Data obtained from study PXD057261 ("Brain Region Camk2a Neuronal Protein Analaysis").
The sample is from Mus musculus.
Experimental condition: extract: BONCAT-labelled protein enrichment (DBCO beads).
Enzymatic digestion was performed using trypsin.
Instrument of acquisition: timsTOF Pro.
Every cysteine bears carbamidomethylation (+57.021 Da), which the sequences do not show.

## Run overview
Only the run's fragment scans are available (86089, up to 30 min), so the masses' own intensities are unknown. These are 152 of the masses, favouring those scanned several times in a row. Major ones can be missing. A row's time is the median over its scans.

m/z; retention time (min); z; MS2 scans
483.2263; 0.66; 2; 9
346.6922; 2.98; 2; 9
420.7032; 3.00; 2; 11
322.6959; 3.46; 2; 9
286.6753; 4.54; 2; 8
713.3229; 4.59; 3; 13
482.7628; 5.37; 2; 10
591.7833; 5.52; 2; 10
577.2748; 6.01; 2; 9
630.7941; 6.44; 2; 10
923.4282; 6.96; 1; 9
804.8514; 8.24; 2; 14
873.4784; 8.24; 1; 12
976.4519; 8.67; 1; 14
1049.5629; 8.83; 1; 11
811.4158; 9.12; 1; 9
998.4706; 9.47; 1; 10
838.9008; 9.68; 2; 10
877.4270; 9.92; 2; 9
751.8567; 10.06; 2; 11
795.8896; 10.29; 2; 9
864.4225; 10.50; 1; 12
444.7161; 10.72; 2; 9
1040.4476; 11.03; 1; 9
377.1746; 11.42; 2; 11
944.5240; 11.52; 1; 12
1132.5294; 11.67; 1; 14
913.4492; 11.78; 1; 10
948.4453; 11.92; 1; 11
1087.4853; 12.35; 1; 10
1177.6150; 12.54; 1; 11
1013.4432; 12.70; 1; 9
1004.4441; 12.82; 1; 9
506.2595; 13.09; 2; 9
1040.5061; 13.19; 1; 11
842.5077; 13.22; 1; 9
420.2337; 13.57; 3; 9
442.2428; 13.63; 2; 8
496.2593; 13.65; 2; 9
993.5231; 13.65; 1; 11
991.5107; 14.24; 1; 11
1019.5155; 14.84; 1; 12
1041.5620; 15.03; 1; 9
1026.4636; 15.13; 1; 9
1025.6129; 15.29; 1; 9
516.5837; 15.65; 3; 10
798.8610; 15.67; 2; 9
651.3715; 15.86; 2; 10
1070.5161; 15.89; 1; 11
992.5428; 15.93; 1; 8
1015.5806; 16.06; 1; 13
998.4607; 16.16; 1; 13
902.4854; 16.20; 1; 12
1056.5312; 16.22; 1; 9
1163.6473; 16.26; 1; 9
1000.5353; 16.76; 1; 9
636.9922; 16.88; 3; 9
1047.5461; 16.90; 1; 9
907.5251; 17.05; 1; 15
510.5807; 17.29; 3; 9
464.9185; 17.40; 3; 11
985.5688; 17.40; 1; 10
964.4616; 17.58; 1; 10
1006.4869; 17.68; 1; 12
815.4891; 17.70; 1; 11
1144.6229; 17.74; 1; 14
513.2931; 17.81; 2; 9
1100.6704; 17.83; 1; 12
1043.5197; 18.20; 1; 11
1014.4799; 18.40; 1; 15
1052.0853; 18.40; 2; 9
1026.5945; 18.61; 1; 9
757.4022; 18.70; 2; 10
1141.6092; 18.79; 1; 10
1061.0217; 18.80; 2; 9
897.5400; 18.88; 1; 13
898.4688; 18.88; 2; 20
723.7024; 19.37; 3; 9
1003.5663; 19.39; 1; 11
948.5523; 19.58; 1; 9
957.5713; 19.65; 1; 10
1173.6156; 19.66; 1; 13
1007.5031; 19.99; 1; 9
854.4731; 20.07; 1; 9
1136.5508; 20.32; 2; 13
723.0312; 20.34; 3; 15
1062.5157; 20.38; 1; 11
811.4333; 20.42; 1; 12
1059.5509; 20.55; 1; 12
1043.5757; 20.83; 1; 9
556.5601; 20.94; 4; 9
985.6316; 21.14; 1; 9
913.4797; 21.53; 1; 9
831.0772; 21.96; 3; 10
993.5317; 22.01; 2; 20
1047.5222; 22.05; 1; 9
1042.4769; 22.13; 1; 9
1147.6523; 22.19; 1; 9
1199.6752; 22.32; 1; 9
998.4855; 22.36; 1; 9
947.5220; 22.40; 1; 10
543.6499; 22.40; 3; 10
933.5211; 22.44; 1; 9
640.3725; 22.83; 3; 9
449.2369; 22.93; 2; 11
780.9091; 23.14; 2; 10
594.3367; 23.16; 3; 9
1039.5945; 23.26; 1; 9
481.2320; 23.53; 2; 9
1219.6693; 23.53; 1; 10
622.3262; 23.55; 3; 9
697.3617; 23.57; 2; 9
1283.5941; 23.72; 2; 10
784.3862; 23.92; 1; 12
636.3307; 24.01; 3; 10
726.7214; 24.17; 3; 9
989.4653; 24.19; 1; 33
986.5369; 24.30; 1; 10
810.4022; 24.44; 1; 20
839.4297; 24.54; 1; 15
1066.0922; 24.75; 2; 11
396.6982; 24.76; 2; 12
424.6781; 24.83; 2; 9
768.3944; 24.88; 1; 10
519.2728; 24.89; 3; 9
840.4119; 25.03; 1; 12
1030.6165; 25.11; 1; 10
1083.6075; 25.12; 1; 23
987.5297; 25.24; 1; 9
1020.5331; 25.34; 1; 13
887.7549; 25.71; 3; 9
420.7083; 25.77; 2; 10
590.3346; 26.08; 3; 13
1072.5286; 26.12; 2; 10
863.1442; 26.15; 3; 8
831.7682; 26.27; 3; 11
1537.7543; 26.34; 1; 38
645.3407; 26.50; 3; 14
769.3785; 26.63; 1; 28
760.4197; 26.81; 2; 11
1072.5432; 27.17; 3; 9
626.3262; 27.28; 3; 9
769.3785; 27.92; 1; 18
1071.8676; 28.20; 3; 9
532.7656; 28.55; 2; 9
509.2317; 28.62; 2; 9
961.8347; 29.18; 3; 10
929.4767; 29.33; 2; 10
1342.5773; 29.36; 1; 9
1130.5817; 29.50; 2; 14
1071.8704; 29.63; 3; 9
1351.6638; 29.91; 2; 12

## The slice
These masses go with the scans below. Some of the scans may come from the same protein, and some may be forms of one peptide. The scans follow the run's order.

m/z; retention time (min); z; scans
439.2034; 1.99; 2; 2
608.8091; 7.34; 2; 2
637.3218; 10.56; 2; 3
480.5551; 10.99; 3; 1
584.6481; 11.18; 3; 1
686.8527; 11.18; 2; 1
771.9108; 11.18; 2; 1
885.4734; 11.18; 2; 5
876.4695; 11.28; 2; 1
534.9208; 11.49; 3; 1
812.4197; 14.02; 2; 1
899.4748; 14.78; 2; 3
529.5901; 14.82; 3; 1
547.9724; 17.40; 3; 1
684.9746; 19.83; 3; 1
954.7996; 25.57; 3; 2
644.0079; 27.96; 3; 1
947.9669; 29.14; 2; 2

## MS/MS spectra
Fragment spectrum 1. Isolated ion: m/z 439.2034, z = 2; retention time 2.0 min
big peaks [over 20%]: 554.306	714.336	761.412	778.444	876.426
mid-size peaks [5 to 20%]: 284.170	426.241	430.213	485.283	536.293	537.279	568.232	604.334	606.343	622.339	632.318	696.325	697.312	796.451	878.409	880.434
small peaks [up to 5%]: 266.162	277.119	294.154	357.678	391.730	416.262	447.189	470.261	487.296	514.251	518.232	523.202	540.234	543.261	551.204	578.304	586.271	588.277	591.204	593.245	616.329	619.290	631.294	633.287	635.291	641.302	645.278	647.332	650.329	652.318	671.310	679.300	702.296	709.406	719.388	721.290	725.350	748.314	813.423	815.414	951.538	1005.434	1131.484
Call: YCQAAHK [0.99]
Protein: TBC1 domain family member 24 (Tbc1d24, Q3UUG6)
Interpreted peaks:
- 266.162: y2-H2O
- 284.170: y2
- 357.678: y6^2
- 426.241: y4
- 523.202: b4
- 537.279: y5-NH3
- 554.306: y5
- 697.312: y6-NH3
- 714.336: y6

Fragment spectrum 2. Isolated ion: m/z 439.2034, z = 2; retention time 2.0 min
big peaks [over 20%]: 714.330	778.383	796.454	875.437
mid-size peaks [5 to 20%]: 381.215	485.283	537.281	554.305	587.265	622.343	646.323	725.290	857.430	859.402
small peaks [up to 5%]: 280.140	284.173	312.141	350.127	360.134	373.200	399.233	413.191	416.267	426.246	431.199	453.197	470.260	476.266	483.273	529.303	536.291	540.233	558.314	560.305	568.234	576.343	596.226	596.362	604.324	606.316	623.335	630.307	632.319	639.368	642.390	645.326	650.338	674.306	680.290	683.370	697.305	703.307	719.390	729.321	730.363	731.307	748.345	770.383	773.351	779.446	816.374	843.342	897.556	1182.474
Same precursor as scan 1 and at about the same time. Shared peaks include that scan's y2, y4, y5 and y6.
Call: YCQAAHK [0.90]
Protein: TBC1 domain family member 24 (Tbc1d24, Q3UUG6)
Interpreted peaks:
- 284.173: y2
- 426.246: y4
- 537.281: y5-NH3
- 554.305: y5
- 697.305: y6-NH3
- 714.330: y6
- 731.307: b6

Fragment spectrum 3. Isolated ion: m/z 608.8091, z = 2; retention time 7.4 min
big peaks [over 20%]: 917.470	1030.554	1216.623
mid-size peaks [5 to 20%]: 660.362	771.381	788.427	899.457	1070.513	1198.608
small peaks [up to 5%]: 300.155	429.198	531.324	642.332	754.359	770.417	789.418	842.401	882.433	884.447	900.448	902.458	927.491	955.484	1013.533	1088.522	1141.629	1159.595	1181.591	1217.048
Call: GEIEQERIDK [0.50]; alternatively GEIEQERLDK [0.50]
I/L variants: identical fragment masses.
Protein: Plasma membrane calcium-transporting ATPase 2 (Atp2b2, Q9R0K7) (or a close relative)
Interpreted peaks, assuming the first:
- 300.155: b3
- 429.198: b4
- 531.324: y4
- 660.362: y5
- 770.417: y6-H2O
- 788.427: y6
- 842.401: b7
- 899.457: y7-H2O
- 900.448: y7-NH3
- 917.470: y7
- 927.491: a8
- 955.484: b8
- 1013.533: y8-NH3
- 1030.554: y8
- 1070.513: b9
- 1159.595: y9
- 1216.623: parent

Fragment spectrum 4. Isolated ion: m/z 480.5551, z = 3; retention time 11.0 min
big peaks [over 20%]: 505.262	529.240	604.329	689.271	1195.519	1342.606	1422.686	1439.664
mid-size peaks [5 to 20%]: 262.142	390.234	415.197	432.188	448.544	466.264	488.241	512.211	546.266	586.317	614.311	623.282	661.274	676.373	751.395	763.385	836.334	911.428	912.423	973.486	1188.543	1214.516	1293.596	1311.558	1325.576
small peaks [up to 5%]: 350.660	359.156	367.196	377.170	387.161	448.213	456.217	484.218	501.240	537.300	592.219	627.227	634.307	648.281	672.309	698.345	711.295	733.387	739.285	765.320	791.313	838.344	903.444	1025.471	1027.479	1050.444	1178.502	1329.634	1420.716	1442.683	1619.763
Call: PPGYNCFVDKDK [0.90]
Protein: TBC1 domain family member 24 (Tbc1d24, Q3UUG6)
Interpreted peaks:
- 262.142: y2
- 359.156: internal DKD
- 367.196: y6-H2O^2
- 390.234: y3
- 415.197: b4
- 432.188: internal PGYN
- 456.217: y7^2
- 505.262: y4
- 512.211: b5-NH3
- 529.240: b5
- 586.317: y5-H2O
- 592.219: internal PGYNC
- 604.329: y5
- 623.282: y10^2
- 661.274: a6
- 689.271: b6
- 733.387: y6-H2O
- 739.285: internal PGYNCF
- 751.395: y6
- 836.334: b7
- 911.428: y7
- 1025.471: y8
- 1188.543: y9
- 1325.576: y11-NH3
- 1342.606: y11
- 1439.664: parent

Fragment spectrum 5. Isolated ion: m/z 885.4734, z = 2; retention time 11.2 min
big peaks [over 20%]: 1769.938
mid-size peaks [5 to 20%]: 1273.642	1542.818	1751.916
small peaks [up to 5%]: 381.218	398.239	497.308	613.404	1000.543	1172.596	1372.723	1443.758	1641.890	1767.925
Call: QVVAVTGDGTNDGPALKK [0.90]
Protein: Plasma membrane calcium-transporting ATPase 2 (Atp2b2, Q9R0K7) (or a close relative)
Interpreted peaks:
- 381.218: b4-NH3
- 398.239: b4
- 497.308: b5
- 613.404: y6
- 1000.543: y10
- 1172.596: y12
- 1273.642: y13
- 1372.723: y14
- 1443.758: y15
- 1542.818: y16
- 1641.890: y17
- 1769.938: parent

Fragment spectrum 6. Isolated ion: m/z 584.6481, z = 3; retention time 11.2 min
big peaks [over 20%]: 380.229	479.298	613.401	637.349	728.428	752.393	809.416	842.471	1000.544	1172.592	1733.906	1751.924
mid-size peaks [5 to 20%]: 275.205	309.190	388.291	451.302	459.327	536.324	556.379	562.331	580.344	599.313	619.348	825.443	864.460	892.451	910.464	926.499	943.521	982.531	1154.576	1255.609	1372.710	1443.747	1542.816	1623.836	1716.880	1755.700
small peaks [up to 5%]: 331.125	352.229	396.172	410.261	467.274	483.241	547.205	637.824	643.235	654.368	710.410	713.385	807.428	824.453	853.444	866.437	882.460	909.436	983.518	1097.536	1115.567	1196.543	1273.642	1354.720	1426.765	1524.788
Call: unidentified

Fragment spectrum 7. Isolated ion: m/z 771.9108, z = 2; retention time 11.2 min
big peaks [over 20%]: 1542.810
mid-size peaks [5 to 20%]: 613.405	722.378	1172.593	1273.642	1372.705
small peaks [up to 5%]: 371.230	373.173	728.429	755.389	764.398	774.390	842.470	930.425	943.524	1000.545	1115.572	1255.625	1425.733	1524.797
Against scan 5, the neutral mass is about 227.13 Da lighter. Shared peaks include that scan's y6, y10, y12, y13 and y14.
Call: VAVTGDGTNDGPALKK [0.99]
Protein: Plasma membrane calcium-transporting ATPase 2 (Atp2b2, Q9R0K7) (or a close relative)
Interpreted peaks:
- 371.230: b4
- 373.173: internal VTGD
- 613.405: y6
- 722.378: y15^2
- 728.429: y7
- 842.470: y8
- 930.425: b10
- 943.524: y9
- 1000.545: y10
- 1115.572: y11
- 1172.593: y12
- 1255.625: y13-H2O
- 1273.642: y13
- 1372.705: y14
- 1425.733: y15-H2O
- 1542.810: parent

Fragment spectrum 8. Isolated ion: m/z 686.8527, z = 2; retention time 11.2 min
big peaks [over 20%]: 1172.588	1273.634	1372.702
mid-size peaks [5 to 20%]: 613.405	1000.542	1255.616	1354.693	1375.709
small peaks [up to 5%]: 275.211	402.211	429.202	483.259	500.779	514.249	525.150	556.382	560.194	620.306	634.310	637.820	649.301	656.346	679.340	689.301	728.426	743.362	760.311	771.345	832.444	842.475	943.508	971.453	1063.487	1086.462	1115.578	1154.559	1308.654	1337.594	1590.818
Against scan 7, this peptide measures about 170.12 Da lighter. Recurring here: that scan's y6, y7, y8, y9, y10, y11, y12 and y13. Moved by the same mass: scan 7's b10 to 760.311 (b8 here).
Call: VTGDGTNDGPALKK [0.99]
Protein: Plasma membrane calcium-transporting ATPase 2 (Atp2b2, Q9R0K7) (or a close relative)
Interpreted peaks:
- 275.211: y2
- 500.779: y10^2
- 556.382: y5
- 613.405: y6
- 728.426: y7
- 760.311: b8
- 842.475: y8
- 943.508: y9
- 1000.542: y10
- 1115.578: y11
- 1154.559: y12-H2O
- 1172.588: y12
- 1255.616: y13-H2O
- 1273.634: y13
- 1372.702: parent

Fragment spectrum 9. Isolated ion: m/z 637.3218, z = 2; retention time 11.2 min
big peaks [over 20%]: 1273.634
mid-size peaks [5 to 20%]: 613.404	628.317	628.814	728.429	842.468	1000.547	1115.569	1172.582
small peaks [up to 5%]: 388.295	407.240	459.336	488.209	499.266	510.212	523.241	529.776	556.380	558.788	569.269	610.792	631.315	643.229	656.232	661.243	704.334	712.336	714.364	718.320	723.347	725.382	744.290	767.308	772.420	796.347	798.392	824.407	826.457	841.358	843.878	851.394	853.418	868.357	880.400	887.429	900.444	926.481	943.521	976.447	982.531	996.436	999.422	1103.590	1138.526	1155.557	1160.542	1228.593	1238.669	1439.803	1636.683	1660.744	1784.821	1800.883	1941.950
Against scan 8, this peptide measures about 99.06 Da lighter. The peaks in common include that scan's y5, y6, y7, y8, y9, y10, y11 and y12. Shifted by that mass: scan 8's b8 to 661.243 (b7 here).
Call: TGDGTNDGPALKK [0.99]
Protein: Plasma membrane calcium-transporting ATPase 2 (Atp2b2, Q9R0K7) (or a close relative)
Interpreted peaks:
- 388.295: y3
- 459.336: y4
- 556.380: y5
- 613.404: y6
- 628.317: parent-H2O^2
- 628.814: parent-NH3^2
- 643.229: b7-H2O
- 661.243: b7
- 728.429: y7
- 842.468: y8
- 868.357: b10-H2O
- 926.481: y9-NH3
- 943.521: y9
- 982.531: y10-H2O
- 999.422: b11
- 1000.547: y10
- 1115.569: y11
- 1155.557: y12-NH3
- 1172.582: y12
- 1273.634: parent

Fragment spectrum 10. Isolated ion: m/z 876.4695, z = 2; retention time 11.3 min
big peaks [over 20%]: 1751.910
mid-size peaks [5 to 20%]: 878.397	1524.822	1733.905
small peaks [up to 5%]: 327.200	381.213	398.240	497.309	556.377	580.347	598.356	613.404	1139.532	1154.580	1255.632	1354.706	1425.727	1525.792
Call: QVVAVTGD[Dehydrated]GTNDGPALKK [0.15]; alternatively QVVAVTGDGTND[Dehydrated]GPALKK [0.15]; alternatively QVVAVTGDGT[Dehydrated]NDGPALKK [0.10]
Localization is not certain.
Protein: Plasma membrane calcium-transporting ATPase 2 (Atp2b2, Q9R0K7) (or a close relative), if the peptide is right
Interpreted peaks, assuming the first:
- 327.200: b3
- 381.213: b4-NH3
- 398.240: b4
- 497.309: b5
- 556.377: y5
- 580.347: b6-H2O
- 598.356: b6
- 613.404: y6
- 1139.532: b12
- 1154.580: y12
- 1255.632: y13
- 1354.706: y14
- 1425.727: y15
- 1524.822: y16

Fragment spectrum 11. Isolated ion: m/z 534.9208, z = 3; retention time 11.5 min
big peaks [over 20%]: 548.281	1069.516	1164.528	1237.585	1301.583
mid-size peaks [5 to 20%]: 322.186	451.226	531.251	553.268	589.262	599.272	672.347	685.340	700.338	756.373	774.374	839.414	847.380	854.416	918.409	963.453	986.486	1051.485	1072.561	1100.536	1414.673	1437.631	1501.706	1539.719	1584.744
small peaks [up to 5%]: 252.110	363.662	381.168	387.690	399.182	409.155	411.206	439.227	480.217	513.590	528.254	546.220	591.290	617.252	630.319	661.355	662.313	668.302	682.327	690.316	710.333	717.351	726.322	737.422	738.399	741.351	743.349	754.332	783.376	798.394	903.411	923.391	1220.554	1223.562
Call: TSIHNFM[Oxidation]AHPEFR [0.99]
Protein: Plasma membrane calcium-transporting ATPase 2 (Atp2b2, Q9R0K7)
Interpreted peaks:
- 252.110: internal HN
- 322.186: y2
- 409.155: internal NFM[Oxidation]
- 439.227: b4
- 451.226: y3
- 513.590: parent-CH4SO^3
- 531.251: y4-NH3
- 548.281: y4
- 553.268: b5
- 668.302: y5-NH3
- 672.347: a6
- 682.327: b6-H2O
- 685.340: y5
- 700.338: b6
- 756.373: y6
- 783.376: b7-CH4SO
- 839.414: y7-CH4SO
- 847.380: b7
- 854.416: b8-CH4SO
- 903.411: y7
- 918.409: b8
- 986.486: y8-CH4SO
- 1164.528: y9
- 1237.585: y10-CH4SO
- 1301.583: y10
- 1414.673: y11
- 1501.706: y12

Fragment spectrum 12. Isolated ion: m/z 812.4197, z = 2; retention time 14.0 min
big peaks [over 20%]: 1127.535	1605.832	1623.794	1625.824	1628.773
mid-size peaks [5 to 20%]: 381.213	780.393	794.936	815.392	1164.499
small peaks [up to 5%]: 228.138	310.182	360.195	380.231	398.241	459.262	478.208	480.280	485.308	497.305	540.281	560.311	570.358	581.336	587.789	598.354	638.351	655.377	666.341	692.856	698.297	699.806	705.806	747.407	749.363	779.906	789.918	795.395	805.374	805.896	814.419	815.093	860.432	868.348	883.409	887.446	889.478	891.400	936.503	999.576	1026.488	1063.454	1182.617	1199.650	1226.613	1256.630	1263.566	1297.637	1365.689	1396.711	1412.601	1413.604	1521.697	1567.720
Call: QVVAVTGDGTND[Dehydrated]GPALK [0.15]; alternatively QVVAVTGDGT[Dehydrated]NDGPALK [0.15]; alternatively QVVAVTGD[Dehydrated]GTNDGPALK [0.10]
Localization is not certain.
Protein: Plasma membrane calcium-transporting ATPase 2 (Atp2b2, Q9R0K7) (or a close relative), if the peptide is right
Interpreted peaks, assuming the first:
- 228.138: b2
- 310.182: b3-NH3
- 380.231: b4-H2O
- 381.213: b4-NH3
- 398.241: b4
- 480.280: b5-NH3
- 485.308: y5
- 497.305: b5
- 570.358: a6
- 581.336: b6-NH3
- 598.354: b6
- 638.351: b7-NH3
- 655.377: b7
- 780.393: y8-NH3
- 1026.488: y11
- 1127.535: y12
- 1226.613: y13
- 1297.637: y14
- 1396.711: y15

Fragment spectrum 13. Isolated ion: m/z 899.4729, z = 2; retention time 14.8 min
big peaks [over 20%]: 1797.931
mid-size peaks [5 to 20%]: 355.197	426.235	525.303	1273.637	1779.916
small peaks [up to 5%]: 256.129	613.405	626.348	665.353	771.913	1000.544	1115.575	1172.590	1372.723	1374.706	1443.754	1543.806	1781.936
Call: [Formyl]-QVVAVTGDGTNDGPALKK [0.40]
Protein: Plasma membrane calcium-transporting ATPase 2 (Atp2b2, Q9R0K7) (or a close relative), if the peptide is right
Interpreted peaks:
- 256.129: b2
- 355.197: b3
- 426.235: b4
- 525.303: b5
- 613.405: y6
- 626.348: b6
- 665.353: b7-H2O
- 771.913: y16^2
- 1000.544: y10
- 1115.575: y11
- 1172.590: y12
- 1273.637: y13
- 1372.723: y14
- 1443.754: y15
- 1797.931: parent

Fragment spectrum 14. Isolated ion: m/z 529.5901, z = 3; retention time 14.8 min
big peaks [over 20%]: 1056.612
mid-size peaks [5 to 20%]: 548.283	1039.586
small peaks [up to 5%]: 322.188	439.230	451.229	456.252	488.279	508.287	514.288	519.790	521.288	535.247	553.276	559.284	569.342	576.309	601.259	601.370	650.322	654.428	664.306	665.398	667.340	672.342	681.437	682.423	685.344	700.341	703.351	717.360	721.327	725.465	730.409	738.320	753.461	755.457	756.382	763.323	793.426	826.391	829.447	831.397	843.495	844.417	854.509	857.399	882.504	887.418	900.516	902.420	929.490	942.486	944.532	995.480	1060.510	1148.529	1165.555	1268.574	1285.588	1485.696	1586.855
Compared with scan 11, this peptide measures about 15.99 Da lighter. The peaks in common include that scan's b4, b5, b6, y2, y3, y4, y5 and y6. Moved by the same mass: scan 11's b8 to 902.420, y7 to 887.418, y9 to 1148.529, y10 to 1285.588, y12 to 1485.696.
Call: TSIHNFMAHPEFR [0.99]
Protein: Plasma membrane calcium-transporting ATPase 2 (Atp2b2, Q9R0K7)
Interpreted peaks:
- 322.188: y2
- 439.230: b4
- 451.229: y3
- 548.283: y4
- 553.276: b5
- 672.342: a6
- 685.344: y5
- 700.341: b6
- 756.382: y6
- 887.418: y7
- 902.420: b8
- 1148.529: y9
- 1268.574: y10-NH3
- 1285.588: y10
- 1485.696: y12
Probably mixed in: RGLEILAER, 2+, precursor 528.81. Ions: y4 488.279, b5 569.342, y5 601.370, b6 682.423, y6 730.409, b7 753.461, y7 843.495, b8 882.504, y8 900.516

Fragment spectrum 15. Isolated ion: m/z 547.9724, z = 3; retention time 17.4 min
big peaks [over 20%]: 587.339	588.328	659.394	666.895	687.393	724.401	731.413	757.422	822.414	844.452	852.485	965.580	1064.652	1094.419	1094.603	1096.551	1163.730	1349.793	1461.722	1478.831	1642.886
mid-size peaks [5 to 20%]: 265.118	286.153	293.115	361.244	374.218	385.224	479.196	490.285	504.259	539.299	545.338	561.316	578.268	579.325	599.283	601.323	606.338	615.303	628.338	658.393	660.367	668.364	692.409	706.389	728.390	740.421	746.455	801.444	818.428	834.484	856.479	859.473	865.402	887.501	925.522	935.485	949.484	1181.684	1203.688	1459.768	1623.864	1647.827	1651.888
Call: YEWVVIKHPELTK [0.99]
Protein: TBC1 domain family member 24 (Tbc1d24, Q3UUG6)
Interpreted peaks:
- 265.118: a2
- 286.153: internal WV
- 293.115: b2
- 361.244: y3
- 385.224: internal WVV
- 479.196: b3
- 490.285: y4
- 578.268: b4
- 587.339: y5
- 666.895: y11-NH3^2
- 706.389: y6-H2O
- 724.401: y6
- 731.413: y12-NH3^2
- 834.484: y7-H2O
- 852.485: y7
- 965.580: y8
- 1064.652: y9
- 1163.730: y10
- 1349.793: y11
- 1478.831: y12

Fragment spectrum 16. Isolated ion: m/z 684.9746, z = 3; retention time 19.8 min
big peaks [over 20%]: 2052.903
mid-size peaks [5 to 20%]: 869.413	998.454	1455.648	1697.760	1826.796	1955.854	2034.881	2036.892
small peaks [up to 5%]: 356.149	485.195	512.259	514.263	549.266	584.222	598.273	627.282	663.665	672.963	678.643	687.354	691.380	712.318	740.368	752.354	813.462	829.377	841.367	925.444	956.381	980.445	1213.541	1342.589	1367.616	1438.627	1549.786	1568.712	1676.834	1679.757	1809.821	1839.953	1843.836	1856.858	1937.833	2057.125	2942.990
Call: PEEELNEDVEEIDHAER [0.99]
Protein: Plasma membrane calcium-transporting ATPase 2 (Atp2b2, Q9R0K7)
Interpreted peaks:
- 356.149: b3
- 485.195: b4
- 512.259: y4
- 549.266: y9^2
- 598.273: b5
- 627.282: y5
- 712.318: b6
- 740.368: y6
- 841.367: b7
- 869.413: y7
- 956.381: b8
- 980.445: y8-H2O
- 998.454: y8
- 1438.627: y12-NH3
- 1455.648: y12
- 1568.712: y13
- 1679.757: y14-H2O
- 1697.760: y14
- 1826.796: y15
- 1937.833: y16-H2O
- 1955.854: y16
- 2052.903: parent

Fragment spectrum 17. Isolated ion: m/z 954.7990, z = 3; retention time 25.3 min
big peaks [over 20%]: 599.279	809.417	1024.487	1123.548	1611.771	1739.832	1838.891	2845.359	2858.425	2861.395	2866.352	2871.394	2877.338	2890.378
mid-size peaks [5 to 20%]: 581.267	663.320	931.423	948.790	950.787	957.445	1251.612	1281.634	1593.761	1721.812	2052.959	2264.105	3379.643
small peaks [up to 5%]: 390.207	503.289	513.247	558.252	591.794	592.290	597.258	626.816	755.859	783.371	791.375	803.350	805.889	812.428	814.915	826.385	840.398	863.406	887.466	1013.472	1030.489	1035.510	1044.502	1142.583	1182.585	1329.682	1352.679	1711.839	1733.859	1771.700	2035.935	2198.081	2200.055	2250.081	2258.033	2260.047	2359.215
Call: HSSSSLPLPEFVDNTQVPTYCLNTR [0.99]
Protein: TBC1 domain family member 24 (Tbc1d24, Q3UUG6)
Interpreted peaks:
- 390.207: y3
- 503.289: y4
- 581.267: b6-H2O
- 591.794: b11^2
- 599.279: b6
- 663.320: y5
- 755.859: b14^2
- 791.375: y13^2
- 809.417: b8
- 826.385: y6
- 948.790: parent-H2O^3
- 1024.487: y8
- 1035.510: b10
- 1123.548: y9
- 1182.585: b11
- 1251.612: y10
- 1281.634: b12
- 1352.679: y11
- 1593.761: b15-H2O
- 1611.771: b15
- 1711.839: a16
- 1721.812: b16-H2O
- 1739.832: b16
- 1838.891: b17
- 2035.935: y17-H2O
- 2200.055: b20
- 2264.105: y19
- 2359.215: y20-H2O

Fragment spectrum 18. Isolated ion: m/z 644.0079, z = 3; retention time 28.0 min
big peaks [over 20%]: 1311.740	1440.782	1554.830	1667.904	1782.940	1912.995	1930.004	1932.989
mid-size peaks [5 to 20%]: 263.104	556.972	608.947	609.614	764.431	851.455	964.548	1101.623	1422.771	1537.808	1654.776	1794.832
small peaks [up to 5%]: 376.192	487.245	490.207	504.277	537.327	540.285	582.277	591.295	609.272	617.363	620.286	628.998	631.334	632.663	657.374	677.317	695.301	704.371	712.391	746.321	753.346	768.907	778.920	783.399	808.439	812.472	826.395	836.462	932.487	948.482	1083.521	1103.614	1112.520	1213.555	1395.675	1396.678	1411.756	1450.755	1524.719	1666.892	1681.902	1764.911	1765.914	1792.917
Call: FDLNEPLHLSFLQSAAK [0.99]
Protein: Ubiquitin-like modifier-activating enzyme 6 (Uba6, Q8C7R4)
Interpreted peaks:
- 263.104: b2
- 376.192: b3
- 487.245: y5-NH3
- 504.277: y5
- 540.285: b9^2
- 617.363: y6
- 712.391: y13-NH3^2
- 764.431: y7
- 768.907: b13-H2O^2
- 851.455: y8
- 964.548: y9
- 1101.623: y10
- 1311.740: y12
- 1422.771: y13-H2O
- 1440.782: y13
- 1537.808: y14-NH3
- 1554.830: y14
- 1667.904: y15
- 1764.911: y16-H2O
- 1765.914: b16-H2O
- 1782.940: y16
- 1930.004: parent

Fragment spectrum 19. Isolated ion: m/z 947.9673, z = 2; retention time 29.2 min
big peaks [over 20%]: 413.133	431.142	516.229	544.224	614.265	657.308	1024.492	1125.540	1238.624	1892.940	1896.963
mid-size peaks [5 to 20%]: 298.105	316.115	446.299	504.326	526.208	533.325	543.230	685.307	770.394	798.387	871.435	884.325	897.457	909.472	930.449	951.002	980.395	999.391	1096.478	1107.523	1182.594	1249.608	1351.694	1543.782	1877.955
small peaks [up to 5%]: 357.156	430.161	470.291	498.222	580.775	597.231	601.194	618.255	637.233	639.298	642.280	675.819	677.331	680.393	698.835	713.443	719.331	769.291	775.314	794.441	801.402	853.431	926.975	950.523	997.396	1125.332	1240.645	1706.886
Call: [Formyl]-EASDIILTDDNFSSIVK [0.90]
Protein: Plasma membrane calcium-transporting ATPase 2 (Atp2b2, Q9R0K7)
Interpreted peaks:
- 298.105: b3-H2O
- 316.115: b3
- 413.133: b4-H2O
- 431.142: b4
- 446.299: y4
- 516.229: a5
- 526.208: b5-H2O
- 533.325: y5
- 544.224: b5
- 639.298: b6-H2O
- 657.308: b6
- 680.393: y6
- 770.394: b7
- 794.441: y7
- 853.431: b8-H2O
- 871.435: b8
- 909.472: y8
- 1024.492: y9
- 1107.523: y10-H2O
- 1125.540: y10
- 1238.624: y11
- 1351.694: y12

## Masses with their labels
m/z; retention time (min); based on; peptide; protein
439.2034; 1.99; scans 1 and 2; YCQAAHK; Tbc1d24
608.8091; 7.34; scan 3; GEIEQERIDK (I or L uncertain); Atp2b2 (or a close relative)
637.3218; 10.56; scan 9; TGDGTNDGPALKK; Atp2b2 (or a close relative)
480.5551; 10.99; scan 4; PPGYNCFVDKDK; Tbc1d24
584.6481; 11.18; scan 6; no label; -
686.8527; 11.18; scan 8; VTGDGTNDGPALKK; Atp2b2 (or a close relative)
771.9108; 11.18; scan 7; VAVTGDGTNDGPALKK; Atp2b2 (or a close relative)
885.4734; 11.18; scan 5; QVVAVTGDGTNDGPALKK; Atp2b2 (or a close relative)
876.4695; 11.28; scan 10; QVVAVTGD[Dehydrated]GTNDGPALKK (only a guess); Atp2b2 (or a close relative), if the peptide is right
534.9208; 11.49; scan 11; TSIHNFM[Oxidation]AHPEFR; Atp2b2
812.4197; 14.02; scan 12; QVVAVTGDGTND[Dehydrated]GPALK (only a guess); Atp2b2 (or a close relative), if the peptide is right
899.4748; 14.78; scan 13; [Formyl]-QVVAVTGDGTNDGPALKK (only a guess); Atp2b2 (or a close relative), if the peptide is right
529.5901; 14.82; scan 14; TSIHNFMAHPEFR; Atp2b2
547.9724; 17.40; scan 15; YEWVVIKHPELTK; Tbc1d24
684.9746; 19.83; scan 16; PEEELNEDVEEIDHAER; Atp2b2
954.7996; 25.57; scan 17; HSSSSLPLPEFVDNTQVPTYCLNTR; Tbc1d24
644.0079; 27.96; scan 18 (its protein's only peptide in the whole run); FDLNEPLHLSFLQSAAK; Uba6 (rests on one peptide)
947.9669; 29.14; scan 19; [Formyl]-EASDIILTDDNFSSIVK; Atp2b2

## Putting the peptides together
- Scans 1, 2, 4, 15 and 17: 4 peptides of TBC1 domain family member 24 (Tbc1d24, Q3UUG6). These scans cover residues 3-14, 85-109, 190-196 and 442-454 of its 561 residues.
- Scans 3, 5, 7, 8, 9, 11, 14, 16 and 19: 8 peptides of Plasma membrane calcium-transporting ATPase 2 (Atp2b2, Q9R0K7). These scans cover residues 726-735, 768-785, 802-818, 1060-1076 and 1117-1129 of its 1198 residues. 5 of the peptides could also come from a close relative. Scans 10, 12 and 13 may belong here too.